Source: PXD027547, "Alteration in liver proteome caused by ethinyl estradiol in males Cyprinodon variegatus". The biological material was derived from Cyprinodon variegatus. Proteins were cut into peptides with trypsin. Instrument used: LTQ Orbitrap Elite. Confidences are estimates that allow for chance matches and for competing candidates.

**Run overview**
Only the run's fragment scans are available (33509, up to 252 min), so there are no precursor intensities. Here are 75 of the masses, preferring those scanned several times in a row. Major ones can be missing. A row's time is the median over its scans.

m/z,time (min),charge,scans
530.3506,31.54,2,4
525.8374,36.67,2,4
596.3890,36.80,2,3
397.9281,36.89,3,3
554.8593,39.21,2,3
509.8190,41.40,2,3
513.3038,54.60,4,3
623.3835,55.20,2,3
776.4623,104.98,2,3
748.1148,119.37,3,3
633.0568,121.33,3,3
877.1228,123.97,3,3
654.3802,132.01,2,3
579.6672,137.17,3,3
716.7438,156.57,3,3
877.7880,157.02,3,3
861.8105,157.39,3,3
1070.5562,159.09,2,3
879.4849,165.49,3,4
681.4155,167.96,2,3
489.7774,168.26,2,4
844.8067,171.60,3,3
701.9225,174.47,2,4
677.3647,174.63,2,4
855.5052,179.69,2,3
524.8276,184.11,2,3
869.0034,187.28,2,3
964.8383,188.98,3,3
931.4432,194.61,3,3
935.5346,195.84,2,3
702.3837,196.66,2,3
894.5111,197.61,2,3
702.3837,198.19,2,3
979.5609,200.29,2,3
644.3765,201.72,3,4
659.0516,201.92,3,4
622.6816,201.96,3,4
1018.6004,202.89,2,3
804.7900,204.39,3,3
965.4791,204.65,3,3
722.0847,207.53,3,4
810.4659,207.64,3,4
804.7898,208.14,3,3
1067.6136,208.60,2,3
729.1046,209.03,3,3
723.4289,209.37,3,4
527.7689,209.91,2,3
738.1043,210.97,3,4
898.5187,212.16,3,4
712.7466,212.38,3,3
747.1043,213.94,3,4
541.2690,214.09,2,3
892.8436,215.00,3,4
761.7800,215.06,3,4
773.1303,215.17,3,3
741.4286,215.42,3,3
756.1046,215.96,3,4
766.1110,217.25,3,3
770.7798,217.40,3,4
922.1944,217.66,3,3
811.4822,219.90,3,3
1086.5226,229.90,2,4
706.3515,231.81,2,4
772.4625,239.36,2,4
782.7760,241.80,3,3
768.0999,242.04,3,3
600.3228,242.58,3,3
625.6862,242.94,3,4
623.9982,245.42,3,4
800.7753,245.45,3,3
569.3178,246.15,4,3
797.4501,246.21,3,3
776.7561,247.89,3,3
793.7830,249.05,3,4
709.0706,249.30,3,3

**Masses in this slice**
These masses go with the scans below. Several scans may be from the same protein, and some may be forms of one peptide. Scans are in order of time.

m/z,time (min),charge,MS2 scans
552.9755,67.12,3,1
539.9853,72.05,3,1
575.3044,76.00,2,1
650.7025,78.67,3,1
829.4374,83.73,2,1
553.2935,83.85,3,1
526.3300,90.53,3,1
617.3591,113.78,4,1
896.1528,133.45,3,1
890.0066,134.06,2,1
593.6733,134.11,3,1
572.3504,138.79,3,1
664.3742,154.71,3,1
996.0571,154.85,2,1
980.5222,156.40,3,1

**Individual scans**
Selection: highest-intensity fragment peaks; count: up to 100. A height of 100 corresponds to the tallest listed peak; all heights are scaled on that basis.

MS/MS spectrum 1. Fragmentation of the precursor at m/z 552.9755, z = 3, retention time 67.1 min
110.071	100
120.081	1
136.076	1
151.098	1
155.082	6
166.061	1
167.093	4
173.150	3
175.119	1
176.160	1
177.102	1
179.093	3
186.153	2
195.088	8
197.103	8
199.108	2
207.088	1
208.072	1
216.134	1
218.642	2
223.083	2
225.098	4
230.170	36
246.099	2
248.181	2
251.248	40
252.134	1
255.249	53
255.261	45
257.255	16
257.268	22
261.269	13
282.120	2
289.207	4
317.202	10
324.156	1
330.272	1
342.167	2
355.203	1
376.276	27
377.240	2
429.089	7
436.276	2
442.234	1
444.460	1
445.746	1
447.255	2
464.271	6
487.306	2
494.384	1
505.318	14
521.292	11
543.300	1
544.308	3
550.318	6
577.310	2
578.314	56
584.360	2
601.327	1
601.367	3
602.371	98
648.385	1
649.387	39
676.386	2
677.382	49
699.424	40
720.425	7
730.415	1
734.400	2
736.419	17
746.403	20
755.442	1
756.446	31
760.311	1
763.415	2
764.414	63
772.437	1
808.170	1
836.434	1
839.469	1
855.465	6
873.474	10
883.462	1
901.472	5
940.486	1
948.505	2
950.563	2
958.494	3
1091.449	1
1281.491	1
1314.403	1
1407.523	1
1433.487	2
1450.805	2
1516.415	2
Marked peaks: 376.276 is y1+, 505.318 is y2+, 602.371 is y3+, 699.424 is y4+, 756.446 is y5+, 447.255 is y6++, 317.202 is b1+, 464.271 is b2+, 521.292 is b3+, 578.314 is b4+, 677.382 is b5+, 764.414 is b6+, 901.472 is b7+, 958.494 is b8+, 487.306 is y2-H2O+, 584.360 is y3-H2O+, 746.403 is b6-H2O+, 883.462 is b7-H2O+, 442.234 is b7-H2O++, 940.486 is b8-H2O+, 289.207 is a1+, 436.276 is a2+, 550.318 is a4+, 649.387 is a5+, 736.419 is a6+, 873.474 is a7+, 155.082 is int(GP), 167.093 is int(HG-CO), 195.088 is int(HG), 197.103 is int(SH-CO), 207.088 is int(SH-H2O), 225.098 is int(SH), 252.134 is int(GPP), 282.120 is int(SHG), 324.156 is int(PPE), 110.071 is immonium H, 120.081 is immonium F, 230.170 is cleaved tag
Call: (+229.16)-SFGGVSHGPPEK(+229.16)
ID confidence: 99%
Source protein: Very long-chain specific acyl-CoA dehydrogenase, mitochondrial (A0A3Q2CGW1)

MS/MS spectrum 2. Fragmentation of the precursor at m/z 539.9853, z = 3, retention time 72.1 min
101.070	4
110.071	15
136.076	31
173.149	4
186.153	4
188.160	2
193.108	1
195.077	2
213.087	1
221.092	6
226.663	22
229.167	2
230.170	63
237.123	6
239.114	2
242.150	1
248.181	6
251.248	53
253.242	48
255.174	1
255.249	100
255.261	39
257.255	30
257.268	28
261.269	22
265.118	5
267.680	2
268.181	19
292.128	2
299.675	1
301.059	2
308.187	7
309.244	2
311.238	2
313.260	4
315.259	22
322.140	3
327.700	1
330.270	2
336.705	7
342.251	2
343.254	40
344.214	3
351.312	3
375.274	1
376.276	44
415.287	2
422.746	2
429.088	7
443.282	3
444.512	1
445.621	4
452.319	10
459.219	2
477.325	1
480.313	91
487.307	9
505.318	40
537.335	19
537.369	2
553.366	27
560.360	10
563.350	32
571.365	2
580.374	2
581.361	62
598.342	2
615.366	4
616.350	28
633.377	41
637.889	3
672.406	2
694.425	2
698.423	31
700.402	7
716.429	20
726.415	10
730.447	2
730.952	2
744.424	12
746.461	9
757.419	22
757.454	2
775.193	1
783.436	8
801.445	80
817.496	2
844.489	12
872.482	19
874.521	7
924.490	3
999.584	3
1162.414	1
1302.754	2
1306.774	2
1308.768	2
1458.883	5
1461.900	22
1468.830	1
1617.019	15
Marked peaks: 376.276 is y1+, 505.318 is y2+, 633.377 is y3+, 746.461 is y4+, 817.496 is y5+, 874.521 is y6+, 343.254 is b1+, 480.313 is b2+, 581.361 is b3+, 744.424 is b4+, 801.445 is b5+, 872.482 is b6+, 487.307 is y2-H2O+, 615.366 is y3-H2O+, 616.350 is y3-NH3+, 308.187 is y3-H2O++, 563.350 is b3-H2O+, 726.415 is b4-H2O+, 783.436 is b5-H2O+, 315.259 is a1+, 452.319 is a2+, 553.366 is a3+, 716.429 is a4+, 844.489 is a6+, 221.092 is int(YG), 237.123 is int(TY-CO), 239.114 is int(HT), 242.150 is int(IQ), 265.118 is int(TY), 292.128 is int(YGA), 322.140 is int(TYG), 101.070 is immonium Q, 110.071 is immonium H, 136.076 is immonium Y, 230.170 is cleaved tag
Call: (+229.16)-IHTYGAIQEK(+229.16)
ID confidence: 99%
Source protein: Very long-chain specific acyl-CoA dehydrogenase, mitochondrial (A0A3Q2CGW1)

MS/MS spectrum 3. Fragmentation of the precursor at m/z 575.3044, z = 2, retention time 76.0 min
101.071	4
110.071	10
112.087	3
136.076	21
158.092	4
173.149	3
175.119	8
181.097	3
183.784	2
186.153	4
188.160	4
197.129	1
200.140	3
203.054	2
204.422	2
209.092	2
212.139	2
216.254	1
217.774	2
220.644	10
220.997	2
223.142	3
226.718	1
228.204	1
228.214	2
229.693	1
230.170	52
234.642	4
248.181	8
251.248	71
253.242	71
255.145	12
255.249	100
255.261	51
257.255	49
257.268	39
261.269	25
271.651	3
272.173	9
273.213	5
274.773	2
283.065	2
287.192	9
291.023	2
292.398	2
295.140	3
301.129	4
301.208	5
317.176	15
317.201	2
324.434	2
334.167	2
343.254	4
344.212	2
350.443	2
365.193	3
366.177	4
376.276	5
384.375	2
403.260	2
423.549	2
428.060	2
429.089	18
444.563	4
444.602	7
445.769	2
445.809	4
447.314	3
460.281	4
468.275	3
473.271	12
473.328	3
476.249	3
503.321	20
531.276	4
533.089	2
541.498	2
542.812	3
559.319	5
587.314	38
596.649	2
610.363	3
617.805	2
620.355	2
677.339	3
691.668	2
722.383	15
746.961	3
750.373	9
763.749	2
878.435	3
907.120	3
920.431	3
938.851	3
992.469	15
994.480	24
Marked peaks: 175.119 is y1+, 272.173 is y2+, 677.339 is y5+, 287.192 is b1+, 473.271 is b2+, 587.314 is b3+, 750.373 is b4+, 878.435 is b5+, 158.092 is y1-NH3+, 255.145 is y2-NH3+, 559.319 is a3+, 722.383 is a4+, 101.071 is immonium Q, 112.087 is immonium R-NH3, 136.076 is immonium Y, 230.170 is cleaved tag
Call: (+229.16)-GWNYQPR
ID confidence: 90%
Source protein: Abhydrolase domain containing 16A, phospholipase (A0A3Q2DIK5)

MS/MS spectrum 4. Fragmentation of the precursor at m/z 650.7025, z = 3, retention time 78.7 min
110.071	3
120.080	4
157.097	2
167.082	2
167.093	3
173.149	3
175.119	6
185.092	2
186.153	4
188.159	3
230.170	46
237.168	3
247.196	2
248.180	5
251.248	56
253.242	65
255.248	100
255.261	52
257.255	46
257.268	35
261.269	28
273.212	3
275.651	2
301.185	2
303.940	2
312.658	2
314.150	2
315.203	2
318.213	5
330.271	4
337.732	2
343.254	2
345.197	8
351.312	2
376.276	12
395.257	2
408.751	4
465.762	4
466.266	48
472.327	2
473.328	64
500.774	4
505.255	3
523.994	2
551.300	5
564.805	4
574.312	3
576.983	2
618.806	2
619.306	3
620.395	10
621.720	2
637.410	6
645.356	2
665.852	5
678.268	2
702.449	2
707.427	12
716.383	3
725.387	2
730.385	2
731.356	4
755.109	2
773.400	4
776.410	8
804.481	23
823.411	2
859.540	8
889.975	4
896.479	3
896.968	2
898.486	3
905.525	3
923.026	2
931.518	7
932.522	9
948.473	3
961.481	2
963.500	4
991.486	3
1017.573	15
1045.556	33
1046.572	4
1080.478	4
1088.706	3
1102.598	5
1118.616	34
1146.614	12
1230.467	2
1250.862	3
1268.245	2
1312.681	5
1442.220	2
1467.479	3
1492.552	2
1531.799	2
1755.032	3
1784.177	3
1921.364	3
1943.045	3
Marked peaks: 376.276 is y1+, 473.328 is y2+, 237.168 is y2++, 620.395 is y3+, 707.427 is y4+, 804.481 is y5+, 905.525 is y6+, 345.197 is b1+, 702.449 is b2+, 408.751 is b3++, 931.518 is b4+, 466.266 is b4++, 1045.556 is b5+, 1146.614 is b6+, 665.852 is b8++, 564.805 is b6-H2O++, 1312.681 is b8-H2O+, 730.385 is b9-H2O++, 1017.573 is a5+, 1118.616 is a6+, 120.080 is immonium F, 230.170 is cleaved tag
Call: (+229.16)-DK(+229.16)NDNTPSFPK(+229.16)
ID confidence: 99%
Source protein: Desmocollin 1 (DSC1, A0A3Q2EI33)

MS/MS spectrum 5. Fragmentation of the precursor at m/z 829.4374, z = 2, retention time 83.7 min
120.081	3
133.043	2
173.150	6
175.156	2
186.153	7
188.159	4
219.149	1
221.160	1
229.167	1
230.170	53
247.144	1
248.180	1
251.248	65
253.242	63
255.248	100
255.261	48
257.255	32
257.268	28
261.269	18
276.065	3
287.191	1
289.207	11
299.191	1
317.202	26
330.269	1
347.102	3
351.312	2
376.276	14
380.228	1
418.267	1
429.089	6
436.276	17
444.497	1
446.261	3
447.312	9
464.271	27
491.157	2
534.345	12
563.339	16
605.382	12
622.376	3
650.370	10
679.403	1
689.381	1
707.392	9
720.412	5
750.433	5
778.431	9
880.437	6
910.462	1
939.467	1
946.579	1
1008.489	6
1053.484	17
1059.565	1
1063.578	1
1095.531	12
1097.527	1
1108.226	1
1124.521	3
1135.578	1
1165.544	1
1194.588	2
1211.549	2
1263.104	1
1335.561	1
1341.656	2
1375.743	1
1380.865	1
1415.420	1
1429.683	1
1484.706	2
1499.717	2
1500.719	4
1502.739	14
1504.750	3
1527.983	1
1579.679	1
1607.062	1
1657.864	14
Marked peaks: 376.276 is y1+, 447.312 is y2+, 534.345 is y3+, 605.382 is y4+, 720.412 is y5+, 880.437 is y6+, 1008.489 is y8+, 1095.531 is y9+, 1194.588 is y10+, 1341.656 is y11+, 317.202 is b1+, 464.271 is b2+, 563.339 is b3+, 650.370 is b4+, 707.392 is b5+, 778.431 is b6+, 1053.484 is b8+, 1124.521 is b9+, 1211.549 is b10+, 446.261 is b2-H2O+, 689.381 is b5-H2O+, 289.207 is a1+, 436.276 is a2+, 622.376 is a4+, 750.433 is a6+, 1657.864 is p+, 347.102 is int(AC(+57.02)D), 120.081 is immonium F, 133.043 is immonium C(cam), 230.170 is cleaved tag
Call: (+229.16)-SFVSGAC(+57.02)DASAK(+229.16)
ID confidence: 99%
Source protein: Guanine nucleotide binding protein (G protein), beta polypeptide 1b (A0A3Q2DT70)

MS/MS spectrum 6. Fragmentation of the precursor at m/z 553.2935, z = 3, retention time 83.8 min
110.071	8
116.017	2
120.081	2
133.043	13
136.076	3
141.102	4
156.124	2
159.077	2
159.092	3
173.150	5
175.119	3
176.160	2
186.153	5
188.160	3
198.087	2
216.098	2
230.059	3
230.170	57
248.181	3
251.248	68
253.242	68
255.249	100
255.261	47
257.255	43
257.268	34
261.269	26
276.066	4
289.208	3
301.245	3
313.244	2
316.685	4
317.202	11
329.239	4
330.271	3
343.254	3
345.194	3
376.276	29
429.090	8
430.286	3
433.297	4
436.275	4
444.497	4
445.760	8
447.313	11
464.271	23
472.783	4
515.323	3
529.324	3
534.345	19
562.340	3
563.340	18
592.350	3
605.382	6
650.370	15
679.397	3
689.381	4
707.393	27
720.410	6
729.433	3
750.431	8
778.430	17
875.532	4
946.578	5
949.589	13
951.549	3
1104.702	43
The same neutral mass as scan 5, in a different charge state and at about the same time. Recurring here: scan 5's b4+, b5+, b6+, y1+, y2+, y3+, y4+ and y5+.
Marked peaks: 376.276 is y1+, 447.313 is y2+, 534.345 is y3+, 605.382 is y4+, 720.410 is y5+, 317.202 is b1+, 464.271 is b2+, 563.340 is b3+, 650.370 is b4+, 707.393 is b5+, 778.430 is b6+, 430.286 is y2-NH3+, 689.381 is b5-H2O+, 289.208 is a1+, 436.275 is a2+, 679.397 is a5+, 750.431 is a6+, 198.087 is int(SGA-H2O), 216.098 is int(SGA), 120.081 is immonium F, 133.043 is immonium C(cam), 230.170 is cleaved tag
Call: (+229.16)-SFVSGAC(+57.02)DASAK(+229.16)
ID confidence: 99%
Source protein: Guanine nucleotide binding protein (G protein), beta polypeptide 1b (A0A3Q2DT70)

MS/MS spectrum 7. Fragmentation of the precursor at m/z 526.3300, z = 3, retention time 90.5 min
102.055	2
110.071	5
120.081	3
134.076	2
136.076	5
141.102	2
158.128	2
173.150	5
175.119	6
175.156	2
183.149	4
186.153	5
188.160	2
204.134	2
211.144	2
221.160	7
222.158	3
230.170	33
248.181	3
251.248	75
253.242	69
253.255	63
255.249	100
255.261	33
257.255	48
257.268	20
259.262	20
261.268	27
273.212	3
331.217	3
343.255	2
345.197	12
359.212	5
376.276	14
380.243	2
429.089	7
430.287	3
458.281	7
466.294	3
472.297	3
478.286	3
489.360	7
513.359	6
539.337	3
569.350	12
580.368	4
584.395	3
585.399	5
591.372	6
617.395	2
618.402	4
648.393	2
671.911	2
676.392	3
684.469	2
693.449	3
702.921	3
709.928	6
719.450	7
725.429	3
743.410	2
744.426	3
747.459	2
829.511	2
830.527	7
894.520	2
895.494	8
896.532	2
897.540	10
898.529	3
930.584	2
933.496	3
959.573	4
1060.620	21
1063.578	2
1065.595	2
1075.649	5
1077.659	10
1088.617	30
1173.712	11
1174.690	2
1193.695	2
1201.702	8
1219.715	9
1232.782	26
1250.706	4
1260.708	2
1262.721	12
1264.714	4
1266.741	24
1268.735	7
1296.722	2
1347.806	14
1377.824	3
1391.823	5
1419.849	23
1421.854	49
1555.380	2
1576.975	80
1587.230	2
Marked peaks: 376.276 is y1+, 489.360 is y2+, 618.402 is y3+, 894.520 is y5+, 830.527 is b5+, 959.573 is b6+, 1088.617 is b7+, 1201.702 is b8+, 1060.620 is a7+, 1173.712 is a8+, 1576.975 is p+, 102.055 is immonium E, 120.081 is immonium F, 230.170 is cleaved tag
Call: (+229.16)-VLQIFEEIK(+229.16)
ID confidence: 30%
Source protein: Threonylcarbamoyl-AMP synthase (A0A3Q2EH94), if the peptide is right

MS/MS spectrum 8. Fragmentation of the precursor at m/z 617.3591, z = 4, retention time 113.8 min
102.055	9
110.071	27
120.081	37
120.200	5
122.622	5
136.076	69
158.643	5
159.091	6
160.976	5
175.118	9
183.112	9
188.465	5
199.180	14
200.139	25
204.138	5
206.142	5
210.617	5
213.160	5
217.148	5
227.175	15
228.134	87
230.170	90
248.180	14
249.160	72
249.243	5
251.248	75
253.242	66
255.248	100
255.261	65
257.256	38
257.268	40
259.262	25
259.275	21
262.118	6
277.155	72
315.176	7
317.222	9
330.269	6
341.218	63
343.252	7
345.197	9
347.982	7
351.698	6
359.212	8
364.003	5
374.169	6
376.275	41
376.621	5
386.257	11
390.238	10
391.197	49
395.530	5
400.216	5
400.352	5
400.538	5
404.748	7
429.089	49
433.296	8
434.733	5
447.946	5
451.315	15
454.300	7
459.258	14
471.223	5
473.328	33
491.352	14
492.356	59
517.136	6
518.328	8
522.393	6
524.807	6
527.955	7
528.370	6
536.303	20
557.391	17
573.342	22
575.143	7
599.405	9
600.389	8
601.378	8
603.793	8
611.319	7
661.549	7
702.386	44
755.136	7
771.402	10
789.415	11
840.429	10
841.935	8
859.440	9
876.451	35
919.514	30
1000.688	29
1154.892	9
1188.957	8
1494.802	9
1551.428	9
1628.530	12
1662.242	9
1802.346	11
Marked peaks: 376.275 is y1+, 473.328 is y2+, 451.315 is y4++, 1000.688 is y5+, 557.391 is y6++, 359.212 is b1+, 573.342 is b3+, 702.386 is b4+, 789.415 is b5+, 876.451 is b6+, 771.402 is b5-H2O+, 102.055 is immonium E, 120.081 is immonium F, 230.170 is cleaved tag
Call: (+229.16)-ETLESSFNSEIVAK(+229.16)PK(+229.16)
ID confidence: 99%
Source protein: Motile sperm domain containing 2 (A0A3Q2EAX3)

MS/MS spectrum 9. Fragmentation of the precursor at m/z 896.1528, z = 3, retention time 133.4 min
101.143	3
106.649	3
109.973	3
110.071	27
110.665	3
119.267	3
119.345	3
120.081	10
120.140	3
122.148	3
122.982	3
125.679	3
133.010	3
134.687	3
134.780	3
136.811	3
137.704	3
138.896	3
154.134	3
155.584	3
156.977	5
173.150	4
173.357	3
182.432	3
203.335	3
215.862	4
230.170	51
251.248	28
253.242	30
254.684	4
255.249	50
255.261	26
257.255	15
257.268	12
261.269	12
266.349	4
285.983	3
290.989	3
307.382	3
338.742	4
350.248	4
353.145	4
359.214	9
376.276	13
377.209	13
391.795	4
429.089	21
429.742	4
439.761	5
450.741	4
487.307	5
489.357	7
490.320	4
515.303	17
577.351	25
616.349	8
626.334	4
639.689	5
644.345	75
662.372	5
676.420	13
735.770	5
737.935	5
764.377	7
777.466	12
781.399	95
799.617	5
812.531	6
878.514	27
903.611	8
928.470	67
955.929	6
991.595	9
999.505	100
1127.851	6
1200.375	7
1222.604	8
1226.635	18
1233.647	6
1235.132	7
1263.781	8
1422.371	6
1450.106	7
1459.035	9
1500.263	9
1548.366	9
Marked peaks: 376.276 is y1+, 490.320 is y2+, 577.351 is y3+, 676.420 is y4+, 777.466 is y5+, 878.514 is y6+, 439.761 is y6++, 991.595 is y7+, 515.303 is b3+, 644.345 is b4+, 781.399 is b5+, 928.470 is b6+, 999.505 is b7+, 1226.635 is b9+, 626.334 is b4-H2O+, 487.307 is a3+, 616.349 is a4+, 110.071 is immonium H, 120.081 is immonium F, 230.170 is cleaved tag
Call: (+229.16)-DGLEHFAINPDTGVITTVSNK(+229.16)
ID confidence: 99%
Source protein: Desmocollin 1 (DSC1, A0A3Q2EI33)

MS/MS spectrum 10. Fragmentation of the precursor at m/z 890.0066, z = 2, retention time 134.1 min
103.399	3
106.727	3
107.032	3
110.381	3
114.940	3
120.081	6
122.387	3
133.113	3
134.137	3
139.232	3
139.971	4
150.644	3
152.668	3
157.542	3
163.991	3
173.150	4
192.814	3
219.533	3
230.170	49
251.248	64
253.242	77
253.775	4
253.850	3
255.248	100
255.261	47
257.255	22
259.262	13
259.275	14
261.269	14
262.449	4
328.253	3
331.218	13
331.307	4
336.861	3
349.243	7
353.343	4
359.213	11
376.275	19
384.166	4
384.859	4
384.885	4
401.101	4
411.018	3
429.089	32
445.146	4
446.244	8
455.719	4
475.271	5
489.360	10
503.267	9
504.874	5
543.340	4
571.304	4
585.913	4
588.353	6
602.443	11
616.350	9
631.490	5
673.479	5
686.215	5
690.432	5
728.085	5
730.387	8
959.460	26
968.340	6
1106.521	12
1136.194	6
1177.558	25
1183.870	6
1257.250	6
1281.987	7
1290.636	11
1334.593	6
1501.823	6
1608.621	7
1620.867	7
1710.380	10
Marked peaks: 376.275 is y1+, 489.360 is y2+, 602.443 is y3+, 673.479 is y4+, 359.213 is b1+, 446.244 is b2+, 503.267 is b3+, 616.350 is b4+, 730.387 is b5+, 959.460 is b7+, 1106.521 is b8+, 1177.558 is b9+, 1290.636 is b10+, 331.218 is a1+, 475.271 is a3+, 588.353 is a4+, 120.081 is immonium F, 230.170 is cleaved tag
Call: (+229.16)-ESGLNNDFALLK(+229.16)
ID confidence: 99%
Source protein: Fetuin B (A0A3Q2EC03)

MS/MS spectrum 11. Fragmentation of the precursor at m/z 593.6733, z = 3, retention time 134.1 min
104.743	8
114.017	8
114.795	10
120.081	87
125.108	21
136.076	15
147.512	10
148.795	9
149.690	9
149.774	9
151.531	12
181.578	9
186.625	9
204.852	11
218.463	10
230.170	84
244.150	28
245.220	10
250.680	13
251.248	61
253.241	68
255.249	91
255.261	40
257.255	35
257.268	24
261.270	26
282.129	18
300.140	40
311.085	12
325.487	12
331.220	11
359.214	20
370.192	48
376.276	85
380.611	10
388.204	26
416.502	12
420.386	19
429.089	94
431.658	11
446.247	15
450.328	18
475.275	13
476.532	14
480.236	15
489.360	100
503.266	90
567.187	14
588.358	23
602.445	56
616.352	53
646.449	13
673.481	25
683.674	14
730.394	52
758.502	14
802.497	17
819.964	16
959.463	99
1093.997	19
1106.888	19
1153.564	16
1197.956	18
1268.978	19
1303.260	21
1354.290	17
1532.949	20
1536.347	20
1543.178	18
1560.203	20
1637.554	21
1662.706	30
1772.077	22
The same neutral mass as scan 10, in a different charge state and at about the same time. The peaks in common include that scan's b3+, b4+, b5+, b7+, y1+, y2+, y3+ and y4+.
Marked peaks: 376.276 is y1+, 489.360 is y2+, 602.445 is y3+, 673.481 is y4+, 359.214 is b1+, 446.247 is b2+, 503.266 is b3+, 616.352 is b4+, 730.394 is b5+, 959.463 is b7+, 331.220 is a1+, 475.275 is a3+, 588.358 is a4+, 120.081 is immonium F, 230.170 is cleaved tag
Call: (+229.16)-ESGLNNDFALLK(+229.16)
ID confidence: 99%
Source protein: Fetuin B (A0A3Q2EC03)

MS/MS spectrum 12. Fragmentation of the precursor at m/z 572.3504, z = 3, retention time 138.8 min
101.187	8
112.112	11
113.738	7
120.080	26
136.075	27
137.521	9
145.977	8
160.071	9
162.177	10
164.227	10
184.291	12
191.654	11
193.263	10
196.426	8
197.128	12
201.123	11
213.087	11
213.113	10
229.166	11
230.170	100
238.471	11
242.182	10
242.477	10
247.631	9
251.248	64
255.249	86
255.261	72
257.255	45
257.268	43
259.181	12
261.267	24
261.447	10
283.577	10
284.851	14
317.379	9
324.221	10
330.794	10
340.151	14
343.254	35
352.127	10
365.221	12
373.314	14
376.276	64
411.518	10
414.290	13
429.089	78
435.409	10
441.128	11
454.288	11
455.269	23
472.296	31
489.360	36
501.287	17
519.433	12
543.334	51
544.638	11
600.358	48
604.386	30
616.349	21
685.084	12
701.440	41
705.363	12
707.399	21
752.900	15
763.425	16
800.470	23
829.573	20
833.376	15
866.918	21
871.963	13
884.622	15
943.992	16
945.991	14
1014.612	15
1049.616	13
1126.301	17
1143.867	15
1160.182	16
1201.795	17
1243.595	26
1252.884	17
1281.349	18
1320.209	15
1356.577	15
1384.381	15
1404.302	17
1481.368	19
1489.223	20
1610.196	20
Marked peaks: 376.276 is y1+, 489.360 is y2+, 604.386 is y3+, 701.440 is y4+, 343.254 is b1+, 472.296 is b2+, 600.358 is b3+, 800.470 is b5+, 1014.612 is b7+, 454.288 is b2-H2O+, 230.170 is cleaved tag
Call: (+229.16)-LEQISLTPDLK(+229.16)
ID confidence: 99%
Source protein: 15-oxoprostaglandin 13-reductase (A0A3Q2CSW6)

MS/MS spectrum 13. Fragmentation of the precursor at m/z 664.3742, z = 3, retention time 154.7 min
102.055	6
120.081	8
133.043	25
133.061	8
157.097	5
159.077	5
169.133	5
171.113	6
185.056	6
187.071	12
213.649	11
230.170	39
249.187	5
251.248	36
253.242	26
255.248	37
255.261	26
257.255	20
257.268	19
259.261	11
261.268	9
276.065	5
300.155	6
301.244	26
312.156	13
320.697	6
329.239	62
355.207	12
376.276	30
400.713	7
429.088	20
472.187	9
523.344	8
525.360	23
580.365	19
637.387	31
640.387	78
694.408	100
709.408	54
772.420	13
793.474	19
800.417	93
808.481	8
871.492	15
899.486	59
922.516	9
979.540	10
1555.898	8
Marked peaks: 376.276 is y1+, 523.344 is y2+, 580.365 is y3+, 637.387 is y4+, 694.408 is y5+, 793.474 is y6+, 922.516 is y7+, 979.540 is y8+, 329.239 is b1+, 525.360 is b3+, 640.387 is b4+, 800.417 is b5+, 899.486 is b6+, 301.244 is a1+, 772.420 is a5+, 871.492 is a6+, 157.097 is int(VG), 159.077 is int(GE-CO), 171.113 is int(LG), 187.071 is int(GE), 276.065 is int(DC(+57.02)), 300.155 is int(LGE), 312.156 is int(PVD), 472.187 is int(PVDC(+57.02)), 102.055 is immonium E, 120.081 is immonium F, 133.043 is immonium C(cam), 230.170 is cleaved tag
Call: (+229.16)-VPVDC(+57.02)VLGEVGGGFK(+229.16)
ID confidence: 99%
Source protein: Very long-chain specific acyl-CoA dehydrogenase, mitochondrial (A0A3Q2CGW1)

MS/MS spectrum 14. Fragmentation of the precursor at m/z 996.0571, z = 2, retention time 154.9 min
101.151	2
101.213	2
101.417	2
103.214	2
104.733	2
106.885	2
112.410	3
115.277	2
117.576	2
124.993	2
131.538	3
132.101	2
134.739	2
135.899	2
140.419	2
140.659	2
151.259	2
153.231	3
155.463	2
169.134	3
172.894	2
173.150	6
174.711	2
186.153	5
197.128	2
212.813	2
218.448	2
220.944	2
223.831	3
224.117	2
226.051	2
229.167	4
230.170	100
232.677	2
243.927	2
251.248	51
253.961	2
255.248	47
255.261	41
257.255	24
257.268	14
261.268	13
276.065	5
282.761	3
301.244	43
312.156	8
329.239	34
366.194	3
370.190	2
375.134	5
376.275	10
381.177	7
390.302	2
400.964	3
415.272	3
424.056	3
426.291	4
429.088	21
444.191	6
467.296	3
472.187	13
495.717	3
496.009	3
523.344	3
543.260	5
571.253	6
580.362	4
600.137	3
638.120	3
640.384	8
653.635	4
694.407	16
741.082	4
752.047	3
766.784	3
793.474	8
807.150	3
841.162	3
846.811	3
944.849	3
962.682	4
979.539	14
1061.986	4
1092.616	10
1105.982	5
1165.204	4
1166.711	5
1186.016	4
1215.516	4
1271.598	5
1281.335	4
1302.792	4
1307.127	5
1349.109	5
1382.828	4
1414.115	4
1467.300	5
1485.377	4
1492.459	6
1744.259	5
Same neutral mass as scan 13, in a different charge state and at about the same time. Shared peaks include scan 13's b1+, b4+, y1+, y2+, y3+, y5+, y6+ and y8+.
Marked peaks: 376.275 is y1+, 523.344 is y2+, 580.362 is y3+, 694.407 is y5+, 793.474 is y6+, 979.539 is y8+, 1092.616 is y9+, 329.239 is b1+, 426.291 is b2+, 640.384 is b4+, 301.244 is a1+, 312.156 is int(PVD), 375.134 is int(VDC(+57.02)), 472.187 is int(PVDC(+57.02)), 571.253 is int(PVDC(+57.02)V), 230.170 is cleaved tag
Call: (+229.16)-VPVDC(+57.02)VLGEVGGGFK(+229.16)
ID confidence: 99%
Source protein: Very long-chain specific acyl-CoA dehydrogenase, mitochondrial (A0A3Q2CGW1)

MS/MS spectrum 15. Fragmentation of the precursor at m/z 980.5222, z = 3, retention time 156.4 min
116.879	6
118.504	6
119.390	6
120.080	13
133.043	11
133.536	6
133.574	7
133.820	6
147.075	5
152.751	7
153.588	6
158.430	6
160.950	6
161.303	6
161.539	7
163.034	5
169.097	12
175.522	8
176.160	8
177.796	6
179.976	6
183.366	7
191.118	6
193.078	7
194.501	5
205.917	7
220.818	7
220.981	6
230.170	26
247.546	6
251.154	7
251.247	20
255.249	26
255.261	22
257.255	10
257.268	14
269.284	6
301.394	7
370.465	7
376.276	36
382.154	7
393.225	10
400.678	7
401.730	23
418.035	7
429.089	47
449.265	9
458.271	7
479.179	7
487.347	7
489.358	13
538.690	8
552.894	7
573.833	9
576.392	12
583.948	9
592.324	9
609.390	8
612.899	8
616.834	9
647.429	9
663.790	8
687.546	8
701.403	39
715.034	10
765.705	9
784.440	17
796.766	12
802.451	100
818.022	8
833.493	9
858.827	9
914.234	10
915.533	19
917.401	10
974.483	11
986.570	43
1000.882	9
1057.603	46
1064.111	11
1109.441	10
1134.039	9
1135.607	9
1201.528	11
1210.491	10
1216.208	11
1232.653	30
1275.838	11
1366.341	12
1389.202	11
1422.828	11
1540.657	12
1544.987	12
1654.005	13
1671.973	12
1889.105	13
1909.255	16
Marked peaks: 376.276 is y1+, 489.358 is y2+, 576.392 is y3+, 647.429 is y4+, 833.493 is y6+, 1135.607 is y10+, 1232.653 is y11+, 616.834 is y11++, 701.403 is b5+, 802.451 is b6+, 915.533 is b7+, 986.570 is b8+, 1057.603 is b9+, 784.440 is b6-H2O+, 487.347 is a3+, 120.080 is immonium F, 133.043 is immonium C(cam), 230.170 is cleaved tag
Call: (+229.16)-LATGETIAAFC(+57.02)LTEPASGSDAASIK(+229.16)
ID confidence: 99%
Source protein: Very long-chain specific acyl-CoA dehydrogenase, mitochondrial (A0A3Q2CGW1)

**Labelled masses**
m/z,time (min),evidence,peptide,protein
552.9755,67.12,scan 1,(+229.16)-SFGGVSHGPPEK(+229.16),"Very long-chain specific acyl-CoA dehydrogenase, mitochondrial (A0A3Q2CGW1)"
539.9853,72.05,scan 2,(+229.16)-IHTYGAIQEK(+229.16),"Very long-chain specific acyl-CoA dehydrogenase, mitochondrial (A0A3Q2CGW1)"
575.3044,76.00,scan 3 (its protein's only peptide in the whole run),(+229.16)-GWNYQPR,"Abhydrolase domain containing 16A, phospholipase (A0A3Q2DIK5) (rests on one peptide)"
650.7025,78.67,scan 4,(+229.16)-DK(+229.16)NDNTPSFPK(+229.16),DSC1
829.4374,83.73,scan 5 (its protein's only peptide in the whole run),(+229.16)-SFVSGAC(+57.02)DASAK(+229.16),"Guanine nucleotide binding protein (G protein), beta polypeptide 1b (A0A3Q2DT70) (rests on one peptide)"
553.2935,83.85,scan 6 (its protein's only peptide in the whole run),(+229.16)-SFVSGAC(+57.02)DASAK(+229.16),"Guanine nucleotide binding protein (G protein), beta polypeptide 1b (A0A3Q2DT70) (rests on one peptide)"
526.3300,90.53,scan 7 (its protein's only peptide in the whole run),(+229.16)-VLQIFEEIK(+229.16) (only a guess),"Threonylcarbamoyl-AMP synthase (A0A3Q2EH94), if the peptide is right (rests on one peptide)"
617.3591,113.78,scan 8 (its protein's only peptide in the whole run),(+229.16)-ETLESSFNSEIVAK(+229.16)PK(+229.16),Motile sperm domain containing 2 (A0A3Q2EAX3) (rests on one peptide)
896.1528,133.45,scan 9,(+229.16)-DGLEHFAINPDTGVITTVSNK(+229.16),DSC1
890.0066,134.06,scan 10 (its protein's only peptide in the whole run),(+229.16)-ESGLNNDFALLK(+229.16),Fetuin B (A0A3Q2EC03) (rests on one peptide)
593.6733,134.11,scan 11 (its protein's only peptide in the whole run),(+229.16)-ESGLNNDFALLK(+229.16),Fetuin B (A0A3Q2EC03) (rests on one peptide)
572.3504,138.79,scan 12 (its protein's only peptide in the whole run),(+229.16)-LEQISLTPDLK(+229.16),15-oxoprostaglandin 13-reductase (A0A3Q2CSW6) (rests on one peptide)
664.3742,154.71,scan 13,(+229.16)-VPVDC(+57.02)VLGEVGGGFK(+229.16),"Very long-chain specific acyl-CoA dehydrogenase, mitochondrial (A0A3Q2CGW1)"
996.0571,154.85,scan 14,(+229.16)-VPVDC(+57.02)VLGEVGGGFK(+229.16),"Very long-chain specific acyl-CoA dehydrogenase, mitochondrial (A0A3Q2CGW1)"
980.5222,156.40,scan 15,(+229.16)-LATGETIAAFC(+57.02)LTEPASGSDAASIK(+229.16),"Very long-chain specific acyl-CoA dehydrogenase, mitochondrial (A0A3Q2CGW1)"

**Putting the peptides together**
- Scans 1, 2, 13, 14 and 15: 4 peptides of Very long-chain specific acyl-CoA dehydrogenase, mitochondrial (A0A3Q2CGW1). These scans cover residues 209-233, 291-302, 321-335 and 377-386 of its 658 residues.
- Scans 4 and 9: 2 peptides of Desmocollin 1 (DSC1, A0A3Q2EI33). These scans cover residues 230-250 and 507-517 of its 851 residues.